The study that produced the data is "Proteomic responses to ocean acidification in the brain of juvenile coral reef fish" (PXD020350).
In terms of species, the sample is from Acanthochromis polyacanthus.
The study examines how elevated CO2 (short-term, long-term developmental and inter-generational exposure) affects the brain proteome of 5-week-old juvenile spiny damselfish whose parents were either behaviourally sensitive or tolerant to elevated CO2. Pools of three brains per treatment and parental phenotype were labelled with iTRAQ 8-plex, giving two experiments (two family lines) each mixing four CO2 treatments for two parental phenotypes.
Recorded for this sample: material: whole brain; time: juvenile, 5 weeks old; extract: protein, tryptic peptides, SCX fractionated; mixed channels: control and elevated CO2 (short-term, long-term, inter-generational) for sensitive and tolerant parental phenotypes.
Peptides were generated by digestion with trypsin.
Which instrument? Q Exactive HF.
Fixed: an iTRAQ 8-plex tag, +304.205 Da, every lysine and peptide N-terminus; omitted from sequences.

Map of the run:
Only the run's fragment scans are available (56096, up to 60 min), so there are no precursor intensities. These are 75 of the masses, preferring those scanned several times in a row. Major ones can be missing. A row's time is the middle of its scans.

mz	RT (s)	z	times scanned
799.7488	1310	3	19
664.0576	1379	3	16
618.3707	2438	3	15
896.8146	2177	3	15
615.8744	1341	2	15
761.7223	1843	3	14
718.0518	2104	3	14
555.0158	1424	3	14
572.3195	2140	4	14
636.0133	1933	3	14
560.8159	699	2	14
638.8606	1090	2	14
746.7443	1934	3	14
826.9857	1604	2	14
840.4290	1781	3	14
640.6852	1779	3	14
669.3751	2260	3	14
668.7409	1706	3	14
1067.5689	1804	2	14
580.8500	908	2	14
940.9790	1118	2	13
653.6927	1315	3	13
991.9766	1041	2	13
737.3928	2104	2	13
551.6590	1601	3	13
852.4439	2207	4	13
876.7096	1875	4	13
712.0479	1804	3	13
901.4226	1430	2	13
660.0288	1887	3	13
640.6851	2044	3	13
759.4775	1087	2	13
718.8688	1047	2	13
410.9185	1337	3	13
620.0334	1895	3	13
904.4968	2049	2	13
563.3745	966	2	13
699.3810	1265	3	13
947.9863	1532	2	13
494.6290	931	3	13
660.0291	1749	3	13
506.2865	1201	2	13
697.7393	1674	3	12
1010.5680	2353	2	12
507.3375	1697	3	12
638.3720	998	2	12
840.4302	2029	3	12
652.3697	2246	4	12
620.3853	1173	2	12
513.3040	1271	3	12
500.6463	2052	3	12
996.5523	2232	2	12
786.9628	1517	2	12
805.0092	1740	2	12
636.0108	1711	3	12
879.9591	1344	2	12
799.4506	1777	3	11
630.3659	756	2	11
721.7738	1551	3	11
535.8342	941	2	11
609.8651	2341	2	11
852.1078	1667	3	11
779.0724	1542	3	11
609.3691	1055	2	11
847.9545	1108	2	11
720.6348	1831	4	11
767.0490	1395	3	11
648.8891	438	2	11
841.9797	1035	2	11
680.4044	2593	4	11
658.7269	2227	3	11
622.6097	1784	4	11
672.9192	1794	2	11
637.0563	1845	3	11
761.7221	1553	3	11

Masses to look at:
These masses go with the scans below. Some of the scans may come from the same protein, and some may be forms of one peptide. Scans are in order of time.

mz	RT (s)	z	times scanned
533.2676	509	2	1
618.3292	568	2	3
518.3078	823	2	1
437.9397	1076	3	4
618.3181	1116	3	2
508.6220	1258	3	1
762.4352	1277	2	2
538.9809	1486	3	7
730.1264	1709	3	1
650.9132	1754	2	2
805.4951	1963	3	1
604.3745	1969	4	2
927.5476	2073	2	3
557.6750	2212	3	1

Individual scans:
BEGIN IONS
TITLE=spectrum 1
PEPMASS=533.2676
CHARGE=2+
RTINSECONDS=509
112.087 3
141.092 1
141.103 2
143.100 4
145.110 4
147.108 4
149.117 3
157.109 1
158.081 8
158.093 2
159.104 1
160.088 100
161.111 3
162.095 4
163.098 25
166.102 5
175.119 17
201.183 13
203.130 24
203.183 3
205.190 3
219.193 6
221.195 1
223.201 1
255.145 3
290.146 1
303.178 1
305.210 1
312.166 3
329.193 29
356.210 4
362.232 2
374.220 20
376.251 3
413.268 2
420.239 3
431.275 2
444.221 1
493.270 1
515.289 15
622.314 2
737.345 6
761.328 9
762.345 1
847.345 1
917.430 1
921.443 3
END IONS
Putative peptide: GMEDGPR, firm, 99%
Protein: Eukaryotic translation initiation factor 3 subunit A (EIF3A, A0A3Q1F727)
What each peak is: imm R-NH3 = 112.087, y1-H2O = 157.109, y1-NH3 = 158.093, y1 = 175.119, y2-NH3 = 255.145, whole tag = 305.210, y3-NH3 = 312.166, y3 = 329.193, b1 = 362.232, y4 = 444.221, b2 = 493.270, b3 = 622.314, b4 = 737.345

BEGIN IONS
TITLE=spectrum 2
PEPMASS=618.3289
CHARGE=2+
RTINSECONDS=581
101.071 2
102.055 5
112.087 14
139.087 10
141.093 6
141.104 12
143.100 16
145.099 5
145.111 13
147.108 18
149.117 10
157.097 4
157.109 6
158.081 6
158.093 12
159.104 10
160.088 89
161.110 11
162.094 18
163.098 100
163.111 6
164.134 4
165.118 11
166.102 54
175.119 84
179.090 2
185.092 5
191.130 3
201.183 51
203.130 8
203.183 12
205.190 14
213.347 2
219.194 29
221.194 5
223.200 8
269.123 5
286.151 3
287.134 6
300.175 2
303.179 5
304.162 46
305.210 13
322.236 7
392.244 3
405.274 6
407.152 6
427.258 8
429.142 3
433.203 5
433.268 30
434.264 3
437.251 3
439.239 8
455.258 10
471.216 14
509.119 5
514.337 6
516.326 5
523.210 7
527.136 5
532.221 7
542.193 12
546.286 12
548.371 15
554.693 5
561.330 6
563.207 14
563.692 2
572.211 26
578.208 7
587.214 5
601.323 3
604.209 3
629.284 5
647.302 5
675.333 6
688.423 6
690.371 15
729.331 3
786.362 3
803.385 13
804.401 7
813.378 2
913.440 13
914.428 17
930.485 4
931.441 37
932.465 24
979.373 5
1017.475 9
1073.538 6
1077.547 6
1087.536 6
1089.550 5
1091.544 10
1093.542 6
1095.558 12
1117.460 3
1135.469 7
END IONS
Putative peptide: QQEIEER, firm, 98%
Protein: Eukaryotic translation initiation factor 3 subunit A (EIF3A, A0A3Q1F727)
What each peak is: imm Q = 101.071, imm E = 102.055, imm R-NH3 = 112.087, y1-H2O = 157.109, y1-NH3 = 158.093, y1 = 175.119, y2-H2O = 286.151, y2-NH3 = 287.134, y2 = 304.162, whole tag = 305.210, a1 = 405.274, y3 = 433.203, b1 = 433.268, y4 = 546.286, b2 = 561.330, y5 = 675.333, b3 = 690.371, y6-NH3 = 786.362, y6 = 803.385

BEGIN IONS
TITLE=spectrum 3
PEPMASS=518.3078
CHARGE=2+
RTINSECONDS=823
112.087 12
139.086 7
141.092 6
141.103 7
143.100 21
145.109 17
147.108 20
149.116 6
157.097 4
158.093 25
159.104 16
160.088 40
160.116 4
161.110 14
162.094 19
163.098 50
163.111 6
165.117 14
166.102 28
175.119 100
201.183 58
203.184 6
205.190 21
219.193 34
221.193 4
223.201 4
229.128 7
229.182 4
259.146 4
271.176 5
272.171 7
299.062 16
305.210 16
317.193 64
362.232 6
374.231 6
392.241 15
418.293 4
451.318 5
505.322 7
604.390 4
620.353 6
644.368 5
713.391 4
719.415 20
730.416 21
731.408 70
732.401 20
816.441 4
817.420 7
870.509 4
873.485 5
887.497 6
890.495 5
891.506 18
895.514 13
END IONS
Putative peptide: SIVDAAR, good, 90%
Protein: Eukaryotic translation initiation factor 3 subunit A (EIF3A, A0A3Q1F727)
What each peak is: imm R-NH3 = 112.087, y1-NH3 = 158.093, y1 = 175.119, y2-NH3 = 229.128, whole tag = 305.210, y3 = 317.193, b1 = 392.241, b2 = 505.322, b3 = 604.390, y6 = 644.368, b4 = 719.415

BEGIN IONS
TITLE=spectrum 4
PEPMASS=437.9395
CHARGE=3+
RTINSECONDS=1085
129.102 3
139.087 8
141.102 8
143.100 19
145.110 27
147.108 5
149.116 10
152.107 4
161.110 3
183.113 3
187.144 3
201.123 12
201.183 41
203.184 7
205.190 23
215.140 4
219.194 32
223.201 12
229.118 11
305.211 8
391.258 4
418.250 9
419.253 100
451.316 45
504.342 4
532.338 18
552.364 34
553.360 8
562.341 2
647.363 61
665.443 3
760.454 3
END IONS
Putative peptide: PSSALTK, tentative, 45%; alternatively anything else, tentative, 55%
What each peak is: whole tag = 305.211, y1 = 451.316, y2 = 552.364, b4 = 647.363, y3 = 665.443, b5 = 760.454

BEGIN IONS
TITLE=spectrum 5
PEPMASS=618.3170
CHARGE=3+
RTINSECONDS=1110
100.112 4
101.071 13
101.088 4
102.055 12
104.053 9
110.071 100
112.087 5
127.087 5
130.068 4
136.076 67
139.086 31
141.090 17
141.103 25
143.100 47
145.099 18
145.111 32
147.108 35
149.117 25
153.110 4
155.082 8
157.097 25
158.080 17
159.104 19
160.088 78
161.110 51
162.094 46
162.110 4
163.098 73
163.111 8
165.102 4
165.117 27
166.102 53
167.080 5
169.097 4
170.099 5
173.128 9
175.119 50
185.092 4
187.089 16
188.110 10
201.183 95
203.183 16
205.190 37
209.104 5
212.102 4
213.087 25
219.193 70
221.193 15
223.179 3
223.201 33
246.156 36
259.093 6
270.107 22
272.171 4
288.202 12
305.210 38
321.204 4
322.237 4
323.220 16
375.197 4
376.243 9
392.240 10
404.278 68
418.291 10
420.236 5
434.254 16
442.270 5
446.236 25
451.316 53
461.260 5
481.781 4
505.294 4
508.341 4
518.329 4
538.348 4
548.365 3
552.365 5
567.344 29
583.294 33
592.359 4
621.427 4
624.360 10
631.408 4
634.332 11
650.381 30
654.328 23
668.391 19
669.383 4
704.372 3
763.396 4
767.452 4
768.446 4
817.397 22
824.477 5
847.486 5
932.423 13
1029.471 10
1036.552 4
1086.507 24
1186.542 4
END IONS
Putative peptide: VYTVGPDYAHAEAR, good, 90%
Protein: Inositol hexakisphosphate and diphosphoinositol-pentakisphosphate kinase (A0A3Q1ET30)
What each peak is: imm E = 102.055, imm H = 110.071, imm R-NH3 = 112.087, imm Y = 136.076, y1 = 175.119, y2 = 246.156, int GPD = 270.107, whole tag = 305.210, y3 = 375.197, b1 = 404.278, y4 = 446.236, b2 = 567.344, y5 = 583.294, b3-H2O = 650.381, y6 = 654.328, b3 = 668.391, b10++ = 704.372, b4 = 767.452, y7 = 817.397, b5 = 824.477, y8 = 932.423, y9 = 1029.471, b7 = 1036.552, y10 = 1086.507

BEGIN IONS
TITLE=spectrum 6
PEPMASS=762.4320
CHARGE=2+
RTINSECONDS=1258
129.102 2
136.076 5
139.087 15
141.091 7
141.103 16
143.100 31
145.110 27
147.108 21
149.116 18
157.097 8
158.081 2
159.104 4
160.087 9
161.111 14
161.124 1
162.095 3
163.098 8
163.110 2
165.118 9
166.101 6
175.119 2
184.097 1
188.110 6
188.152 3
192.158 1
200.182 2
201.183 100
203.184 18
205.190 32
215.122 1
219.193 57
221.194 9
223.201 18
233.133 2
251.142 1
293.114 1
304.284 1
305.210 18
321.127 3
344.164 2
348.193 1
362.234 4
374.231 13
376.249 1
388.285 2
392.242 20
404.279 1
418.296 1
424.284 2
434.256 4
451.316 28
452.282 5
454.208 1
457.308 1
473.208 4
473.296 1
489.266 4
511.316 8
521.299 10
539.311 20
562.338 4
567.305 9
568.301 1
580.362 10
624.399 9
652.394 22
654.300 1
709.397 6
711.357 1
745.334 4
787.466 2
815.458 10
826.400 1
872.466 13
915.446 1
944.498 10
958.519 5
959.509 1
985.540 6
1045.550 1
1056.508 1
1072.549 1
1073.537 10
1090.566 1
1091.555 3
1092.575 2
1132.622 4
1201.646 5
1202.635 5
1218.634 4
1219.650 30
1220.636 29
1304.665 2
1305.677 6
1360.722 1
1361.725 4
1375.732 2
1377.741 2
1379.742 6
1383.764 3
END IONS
Putative peptide: SFIYEEK, firm, 99%
Protein: Eukaryotic translation initiation factor 3 subunit A (EIF3A, A0A3Q1F727)
What each peak is: imm Y = 136.076, whole tag = 305.210, b1 = 392.242, y1 = 451.316, a2 = 511.316, b2-H2O = 521.299, b2 = 539.311, y2 = 580.362, a3 = 624.399, b3 = 652.394, y3 = 709.397, a4 = 787.466, b4 = 815.458, y4 = 872.466, b5 = 944.498, y5 = 985.540, a6 = 1045.550, b6 = 1073.537, y6 = 1132.622

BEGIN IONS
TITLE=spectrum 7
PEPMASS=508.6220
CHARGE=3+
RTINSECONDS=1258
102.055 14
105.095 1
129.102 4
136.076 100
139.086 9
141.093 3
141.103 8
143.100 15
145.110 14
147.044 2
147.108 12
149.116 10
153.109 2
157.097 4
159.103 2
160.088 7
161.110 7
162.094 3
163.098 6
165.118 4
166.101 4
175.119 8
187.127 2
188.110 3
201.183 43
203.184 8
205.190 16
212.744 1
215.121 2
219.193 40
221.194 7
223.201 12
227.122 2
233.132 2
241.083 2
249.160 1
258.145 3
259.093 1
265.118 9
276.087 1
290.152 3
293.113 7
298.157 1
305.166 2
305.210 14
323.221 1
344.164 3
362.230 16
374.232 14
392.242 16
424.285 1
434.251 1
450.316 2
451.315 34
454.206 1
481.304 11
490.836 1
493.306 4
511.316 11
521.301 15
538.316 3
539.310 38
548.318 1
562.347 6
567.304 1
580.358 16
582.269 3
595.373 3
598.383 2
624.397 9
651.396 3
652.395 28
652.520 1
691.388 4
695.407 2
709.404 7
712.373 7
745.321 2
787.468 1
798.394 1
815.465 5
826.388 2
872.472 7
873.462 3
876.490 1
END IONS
The same neutral mass as scan 6, in a different charge state and at about the same time. Shared peaks include that scan's b1, b2, b3, b4, y1, y2, y3 and y4.
Putative peptide: SFIYEEK, firm, 99%
Protein: Eukaryotic translation initiation factor 3 subunit A (EIF3A, A0A3Q1F727)
What each peak is: imm E = 102.055, imm Y = 136.076, int EE-H2O = 241.083, int EE = 259.093, int YE-CO = 265.118, int YE = 293.113, whole tag = 305.210, b1 = 392.242, y1 = 451.315, a2 = 511.316, b2-H2O = 521.301, b2 = 539.310, y2-H2O = 562.347, y2 = 580.358, a3 = 624.397, b3 = 652.395, y3-H2O = 691.388, y3 = 709.404, a4 = 787.468, b4 = 815.465, y4 = 872.472

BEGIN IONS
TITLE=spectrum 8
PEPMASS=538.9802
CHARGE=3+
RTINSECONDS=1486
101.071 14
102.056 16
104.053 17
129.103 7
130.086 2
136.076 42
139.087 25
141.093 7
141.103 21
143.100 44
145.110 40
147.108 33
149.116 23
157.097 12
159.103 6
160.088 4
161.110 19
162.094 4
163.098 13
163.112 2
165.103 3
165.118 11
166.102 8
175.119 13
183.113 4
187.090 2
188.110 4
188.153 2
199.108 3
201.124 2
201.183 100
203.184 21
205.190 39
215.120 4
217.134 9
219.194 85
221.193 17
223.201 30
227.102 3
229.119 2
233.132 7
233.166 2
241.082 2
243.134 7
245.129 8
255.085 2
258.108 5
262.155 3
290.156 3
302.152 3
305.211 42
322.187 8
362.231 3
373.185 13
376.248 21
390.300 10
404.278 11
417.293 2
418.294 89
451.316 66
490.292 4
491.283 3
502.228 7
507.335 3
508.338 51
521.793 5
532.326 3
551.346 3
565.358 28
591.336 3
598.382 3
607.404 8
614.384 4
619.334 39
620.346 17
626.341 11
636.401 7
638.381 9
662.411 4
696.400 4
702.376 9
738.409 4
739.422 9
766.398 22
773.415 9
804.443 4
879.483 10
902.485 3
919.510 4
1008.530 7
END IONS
Putative peptide: ANEFLEVGK, firm, 99%
Protein: Eukaryotic translation initiation factor 3 subunit A (EIF3A, A0A3Q1F727)
What each peak is: imm E = 102.056, whole tag = 305.211, b1 = 376.248, y1 = 451.316, b2 = 490.292, y2 = 508.338, a3 = 591.336, y3 = 607.404, b3 = 619.334, y8++ = 620.346, a4 = 738.409, b4 = 766.398, b5 = 879.483, b6 = 1008.530
Further peaks fit a co-eluting peptide: IPFQEMGGK, 3+, precursor 538.97. Ions: y3 = 565.358, b3 = 662.411, y4 = 696.400, b5 = 919.510

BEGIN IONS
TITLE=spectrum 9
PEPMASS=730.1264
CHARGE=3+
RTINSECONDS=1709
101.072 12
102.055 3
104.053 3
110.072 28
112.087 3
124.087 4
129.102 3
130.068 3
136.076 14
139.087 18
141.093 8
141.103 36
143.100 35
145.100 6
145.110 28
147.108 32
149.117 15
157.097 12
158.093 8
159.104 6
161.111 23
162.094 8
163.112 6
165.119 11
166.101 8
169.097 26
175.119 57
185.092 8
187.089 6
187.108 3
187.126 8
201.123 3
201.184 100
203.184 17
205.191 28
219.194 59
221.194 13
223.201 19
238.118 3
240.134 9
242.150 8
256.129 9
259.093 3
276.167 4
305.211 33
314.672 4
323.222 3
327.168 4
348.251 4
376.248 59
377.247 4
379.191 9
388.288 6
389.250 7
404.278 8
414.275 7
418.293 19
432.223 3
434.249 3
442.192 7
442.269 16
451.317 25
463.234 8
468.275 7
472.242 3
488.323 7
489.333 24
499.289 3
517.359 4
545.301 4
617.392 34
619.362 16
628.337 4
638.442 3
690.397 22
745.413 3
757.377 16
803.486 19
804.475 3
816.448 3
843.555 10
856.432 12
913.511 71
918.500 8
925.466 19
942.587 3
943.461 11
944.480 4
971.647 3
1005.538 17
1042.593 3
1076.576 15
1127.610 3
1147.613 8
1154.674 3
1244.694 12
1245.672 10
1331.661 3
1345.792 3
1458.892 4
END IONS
Putative peptide: AIQIIKPASILQER, firm, 99%
Protein: Eukaryotic translation initiation factor 3 subunit A (EIF3A, A0A3Q1F727)
What each peak is: imm Q = 101.072, imm E = 102.055, imm R-NH3 = 112.087, y1-NH3 = 158.093, y1 = 175.119, int PAS-H2O = 238.118, int PAS = 256.129, whole tag = 305.211, a1 = 348.251, b1 = 376.248, y3 = 432.223, b2 = 489.333, y4 = 545.301, b3 = 617.392, b6++ = 638.442, y6 = 745.413, y7 = 816.448, b5 = 843.555, y8 = 913.511, y9 = 1345.792, y10 = 1458.892

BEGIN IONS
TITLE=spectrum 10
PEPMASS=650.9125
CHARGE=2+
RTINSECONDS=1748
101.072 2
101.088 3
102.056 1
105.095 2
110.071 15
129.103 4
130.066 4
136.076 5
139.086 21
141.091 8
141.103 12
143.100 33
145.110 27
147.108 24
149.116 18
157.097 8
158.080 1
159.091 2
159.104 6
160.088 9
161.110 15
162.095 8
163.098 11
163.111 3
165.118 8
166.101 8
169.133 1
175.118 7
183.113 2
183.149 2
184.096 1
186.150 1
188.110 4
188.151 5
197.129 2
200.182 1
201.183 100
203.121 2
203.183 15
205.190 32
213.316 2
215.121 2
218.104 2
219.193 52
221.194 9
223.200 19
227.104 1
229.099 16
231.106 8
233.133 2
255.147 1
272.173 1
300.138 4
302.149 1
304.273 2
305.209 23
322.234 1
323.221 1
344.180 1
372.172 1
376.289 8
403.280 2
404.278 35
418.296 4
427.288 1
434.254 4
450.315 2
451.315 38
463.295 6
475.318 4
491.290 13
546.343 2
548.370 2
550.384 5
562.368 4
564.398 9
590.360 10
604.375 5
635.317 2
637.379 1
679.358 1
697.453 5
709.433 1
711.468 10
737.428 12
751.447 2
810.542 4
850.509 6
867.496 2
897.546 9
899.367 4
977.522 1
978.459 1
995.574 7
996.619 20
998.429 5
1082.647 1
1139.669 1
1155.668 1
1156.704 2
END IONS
Putative peptide: no confident match

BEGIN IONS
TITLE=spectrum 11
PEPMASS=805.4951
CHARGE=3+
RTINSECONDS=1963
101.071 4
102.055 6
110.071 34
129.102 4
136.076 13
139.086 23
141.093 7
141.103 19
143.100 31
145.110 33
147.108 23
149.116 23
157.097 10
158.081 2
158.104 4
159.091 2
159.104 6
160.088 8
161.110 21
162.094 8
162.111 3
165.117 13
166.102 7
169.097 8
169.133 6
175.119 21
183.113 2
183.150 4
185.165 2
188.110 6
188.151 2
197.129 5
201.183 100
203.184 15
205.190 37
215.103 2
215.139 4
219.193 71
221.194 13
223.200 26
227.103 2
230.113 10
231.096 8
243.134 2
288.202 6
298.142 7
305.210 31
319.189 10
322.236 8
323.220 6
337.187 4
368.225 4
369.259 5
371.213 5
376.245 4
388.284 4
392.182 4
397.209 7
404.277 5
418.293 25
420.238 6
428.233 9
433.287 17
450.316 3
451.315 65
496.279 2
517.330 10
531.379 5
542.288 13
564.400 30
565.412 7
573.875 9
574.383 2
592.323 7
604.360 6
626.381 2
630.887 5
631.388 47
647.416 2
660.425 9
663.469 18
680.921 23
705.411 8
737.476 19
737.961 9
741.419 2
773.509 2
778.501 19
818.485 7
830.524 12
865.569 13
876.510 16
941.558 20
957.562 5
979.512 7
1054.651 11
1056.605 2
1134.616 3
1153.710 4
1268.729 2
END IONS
Putative peptide: KQPALDVLYDVIK, firm, 99%
Protein: Eukaryotic translation initiation factor 3 subunit A (EIF3A, A0A3Q1F727)
What each peak is: imm Q = 101.071, imm Y = 136.076, whole tag = 305.210, b1++ = 369.259, int LYD = 392.182, int PALD = 397.209, b2++ = 433.287, y1 = 451.315, int PALDV = 496.279, b4++ = 517.330, y2 = 564.400, b5++ = 573.875, b6++ = 631.388, y3 = 663.469, b7++ = 680.921, y4 = 778.501, b2 = 865.569, b10++ = 876.510, y5 = 941.558, y6 = 1054.651, y7 = 1153.710, y8 = 1268.729

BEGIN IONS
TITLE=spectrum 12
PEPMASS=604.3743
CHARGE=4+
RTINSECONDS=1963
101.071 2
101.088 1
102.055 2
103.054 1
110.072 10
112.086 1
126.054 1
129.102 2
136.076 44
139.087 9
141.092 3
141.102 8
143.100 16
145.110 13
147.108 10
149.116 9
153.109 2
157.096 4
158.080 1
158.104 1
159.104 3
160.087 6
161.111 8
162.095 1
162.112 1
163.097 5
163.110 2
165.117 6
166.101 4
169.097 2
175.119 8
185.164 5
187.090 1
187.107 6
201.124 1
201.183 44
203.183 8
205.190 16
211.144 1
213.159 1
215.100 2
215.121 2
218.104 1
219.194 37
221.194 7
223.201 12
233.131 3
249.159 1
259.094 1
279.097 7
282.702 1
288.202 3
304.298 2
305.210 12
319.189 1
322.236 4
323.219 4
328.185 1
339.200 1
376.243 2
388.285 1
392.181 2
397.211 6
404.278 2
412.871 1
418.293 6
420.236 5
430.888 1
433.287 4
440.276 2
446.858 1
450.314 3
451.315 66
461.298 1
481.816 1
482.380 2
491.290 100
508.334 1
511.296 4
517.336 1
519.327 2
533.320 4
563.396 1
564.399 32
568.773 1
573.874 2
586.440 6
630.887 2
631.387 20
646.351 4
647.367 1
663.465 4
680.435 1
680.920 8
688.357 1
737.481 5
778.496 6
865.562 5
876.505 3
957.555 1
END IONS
Same neutral mass as scan 11, at another charge and at about the same time. Shared peaks include that scan's b5++, b6++, b7++, b10++, y1, y2, y3 and y4.
Putative peptide: KQPALDVLYDVIK, firm, 99%
Protein: Eukaryotic translation initiation factor 3 subunit A (EIF3A, A0A3Q1F727)
What each peak is: imm Q = 101.071, imm Y = 136.076, y2++ = 282.702, whole tag = 305.210, int LDV = 328.185, int LYD = 392.181, b2++ = 433.287, y1 = 451.315, b3++ = 481.816, b4++ = 517.336, y2 = 564.399, b5++ = 573.874, b6++ = 631.387, y3 = 663.465, b7++ = 680.920, y4 = 778.496, b2 = 865.562, b10++ = 876.505

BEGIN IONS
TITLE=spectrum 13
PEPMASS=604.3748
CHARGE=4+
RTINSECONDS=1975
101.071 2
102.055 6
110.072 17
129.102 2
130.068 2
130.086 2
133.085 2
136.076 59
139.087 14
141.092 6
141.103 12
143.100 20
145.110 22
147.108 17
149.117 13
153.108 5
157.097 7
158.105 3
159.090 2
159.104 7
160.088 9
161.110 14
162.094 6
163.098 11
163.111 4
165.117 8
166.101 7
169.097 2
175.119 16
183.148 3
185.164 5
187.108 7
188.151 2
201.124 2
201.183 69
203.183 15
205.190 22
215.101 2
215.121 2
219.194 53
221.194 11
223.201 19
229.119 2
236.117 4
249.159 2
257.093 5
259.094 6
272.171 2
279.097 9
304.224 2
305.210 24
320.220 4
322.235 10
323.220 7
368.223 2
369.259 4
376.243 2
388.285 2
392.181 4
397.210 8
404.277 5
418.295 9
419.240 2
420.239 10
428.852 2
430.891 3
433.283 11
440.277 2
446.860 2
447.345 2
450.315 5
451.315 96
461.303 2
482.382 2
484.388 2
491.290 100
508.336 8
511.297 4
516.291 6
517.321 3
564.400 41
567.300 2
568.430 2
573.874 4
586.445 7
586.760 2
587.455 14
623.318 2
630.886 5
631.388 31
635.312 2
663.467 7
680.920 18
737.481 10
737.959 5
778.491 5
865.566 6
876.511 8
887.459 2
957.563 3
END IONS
The same precursor as scan 12 and at about the same time. Recurring here: that scan's b5++, b6++, b7++, b10++, y1, y2, y3 and y4.
Putative peptide: KQPALDVLYDVIK, firm, 99%
Protein: Eukaryotic translation initiation factor 3 subunit A (EIF3A, A0A3Q1F727)
What each peak is: imm Q = 101.071, imm Y = 136.076, whole tag = 305.210, b1++ = 369.259, int LYD = 392.181, b2++ = 433.283, y1 = 451.315, y2 = 564.400, b5++ = 573.874, b6++ = 631.388, y3 = 663.467, b7++ = 680.920, y4 = 778.491, b2 = 865.566, b10++ = 876.511

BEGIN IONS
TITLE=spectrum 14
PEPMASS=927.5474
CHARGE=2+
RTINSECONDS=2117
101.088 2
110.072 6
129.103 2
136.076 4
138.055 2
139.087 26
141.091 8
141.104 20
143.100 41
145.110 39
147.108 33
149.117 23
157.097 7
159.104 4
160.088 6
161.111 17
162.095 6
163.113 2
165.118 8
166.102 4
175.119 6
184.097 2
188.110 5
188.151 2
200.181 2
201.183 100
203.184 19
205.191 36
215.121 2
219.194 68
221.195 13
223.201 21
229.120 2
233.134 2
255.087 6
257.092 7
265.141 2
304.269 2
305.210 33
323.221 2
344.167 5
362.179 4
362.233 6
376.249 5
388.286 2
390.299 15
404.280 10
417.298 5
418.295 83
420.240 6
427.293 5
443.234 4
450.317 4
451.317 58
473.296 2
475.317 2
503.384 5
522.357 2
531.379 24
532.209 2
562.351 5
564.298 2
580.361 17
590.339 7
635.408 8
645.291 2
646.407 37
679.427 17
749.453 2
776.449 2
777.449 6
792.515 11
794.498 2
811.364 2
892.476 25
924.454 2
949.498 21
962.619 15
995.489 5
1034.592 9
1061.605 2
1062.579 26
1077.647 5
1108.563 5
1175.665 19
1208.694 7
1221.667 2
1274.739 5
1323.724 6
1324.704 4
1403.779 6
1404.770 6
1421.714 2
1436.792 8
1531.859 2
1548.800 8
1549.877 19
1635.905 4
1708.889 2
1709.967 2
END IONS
Putative peptide: LLDMDGIIVEK, firm, 99%
Protein: Eukaryotic translation initiation factor 3 subunit A (EIF3A, A0A3Q1F727)
What each peak is: whole tag = 305.210, a1 = 390.299, b1 = 418.295, y1 = 451.317, y6-NH3++ = 473.296, a2 = 503.384, b2 = 531.379, y2-H2O = 562.351, y2 = 580.361, b3 = 646.407, y3 = 679.427, a4 = 749.453, b4 = 777.449, y4 = 792.515, b5 = 892.476, b6 = 949.498, y6 = 962.619, a7 = 1034.592, b7 = 1062.579, y7 = 1077.647, b8 = 1175.665, y8 = 1208.694, b9 = 1274.739, y9 = 1323.724, b10 = 1403.779, y10 = 1436.792

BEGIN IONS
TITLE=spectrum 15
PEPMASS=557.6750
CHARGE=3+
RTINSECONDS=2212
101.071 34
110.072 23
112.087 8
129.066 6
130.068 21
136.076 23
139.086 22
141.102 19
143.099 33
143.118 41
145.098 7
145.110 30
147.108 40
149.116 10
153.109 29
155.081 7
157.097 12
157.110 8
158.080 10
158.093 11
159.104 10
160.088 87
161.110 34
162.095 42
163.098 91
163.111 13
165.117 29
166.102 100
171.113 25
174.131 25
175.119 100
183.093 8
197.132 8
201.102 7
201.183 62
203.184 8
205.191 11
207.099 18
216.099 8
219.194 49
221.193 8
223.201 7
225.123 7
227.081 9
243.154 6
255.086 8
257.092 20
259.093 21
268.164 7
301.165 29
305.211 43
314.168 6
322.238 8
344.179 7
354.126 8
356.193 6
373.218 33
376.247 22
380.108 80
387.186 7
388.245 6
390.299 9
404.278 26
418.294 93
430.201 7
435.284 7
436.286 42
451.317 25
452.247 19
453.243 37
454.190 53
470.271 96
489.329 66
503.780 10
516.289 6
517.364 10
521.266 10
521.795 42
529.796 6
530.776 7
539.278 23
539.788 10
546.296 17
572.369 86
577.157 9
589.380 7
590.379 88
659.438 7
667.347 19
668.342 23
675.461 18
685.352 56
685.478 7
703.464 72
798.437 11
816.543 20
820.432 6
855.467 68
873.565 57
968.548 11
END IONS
Putative peptide: LATLLGLQSPPTR, firm, 99%
Protein: Eukaryotic translation initiation factor 3 subunit A (EIF3A, A0A3Q1F727)
What each peak is: imm Q = 101.071, imm R-NH3 = 112.087, y1-NH3 = 158.093, y1 = 175.119, whole tag = 305.211, y3-NH3 = 356.193, y3 = 373.218, a1 = 390.299, b1 = 418.294, y4-NH3 = 453.243, y4 = 470.271, b2 = 489.329, b3-H2O = 572.369, b3 = 590.379, y6-H2O = 667.347, y6-NH3 = 668.342, y6 = 685.352, b4 = 703.464, y7 = 798.437, b5 = 816.543, y8 = 855.467, b6 = 873.565, y9 = 968.548

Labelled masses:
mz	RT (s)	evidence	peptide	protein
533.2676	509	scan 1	GMEDGPR	EIF3A
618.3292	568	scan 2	QQEIEER	EIF3A
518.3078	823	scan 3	SIVDAAR	EIF3A
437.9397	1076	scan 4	PSSALTK (only a guess)	-
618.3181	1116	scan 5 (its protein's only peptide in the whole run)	VYTVGPDYAHAEAR	Inositol hexakisphosphate and diphosphoinositol-pentakisphosphate kinase (A0A3Q1ET30) (rests on one peptide)
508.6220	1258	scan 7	SFIYEEK	EIF3A
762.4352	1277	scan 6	SFIYEEK	EIF3A
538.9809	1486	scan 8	ANEFLEVGK	EIF3A
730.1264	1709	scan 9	AIQIIKPASILQER	EIF3A
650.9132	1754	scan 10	unlabelled	-
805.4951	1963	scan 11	KQPALDVLYDVIK	EIF3A
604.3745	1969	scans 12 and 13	KQPALDVLYDVIK	EIF3A
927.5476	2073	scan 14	LLDMDGIIVEK	EIF3A
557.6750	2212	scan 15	LATLLGLQSPPTR	EIF3A

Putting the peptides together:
- Scans 1, 2, 3, 6, 7, 8, 9, 11, 12, 13, 14 and 15: 9 peptides of Eukaryotic translation initiation factor 3 subunit A (EIF3A, A0A3Q1F727). These scans cover residues 15-36, 341-351, 355-367, 470-476, 533-546, 769-775, 862-868 and 1053-1059 of its 1239 residues.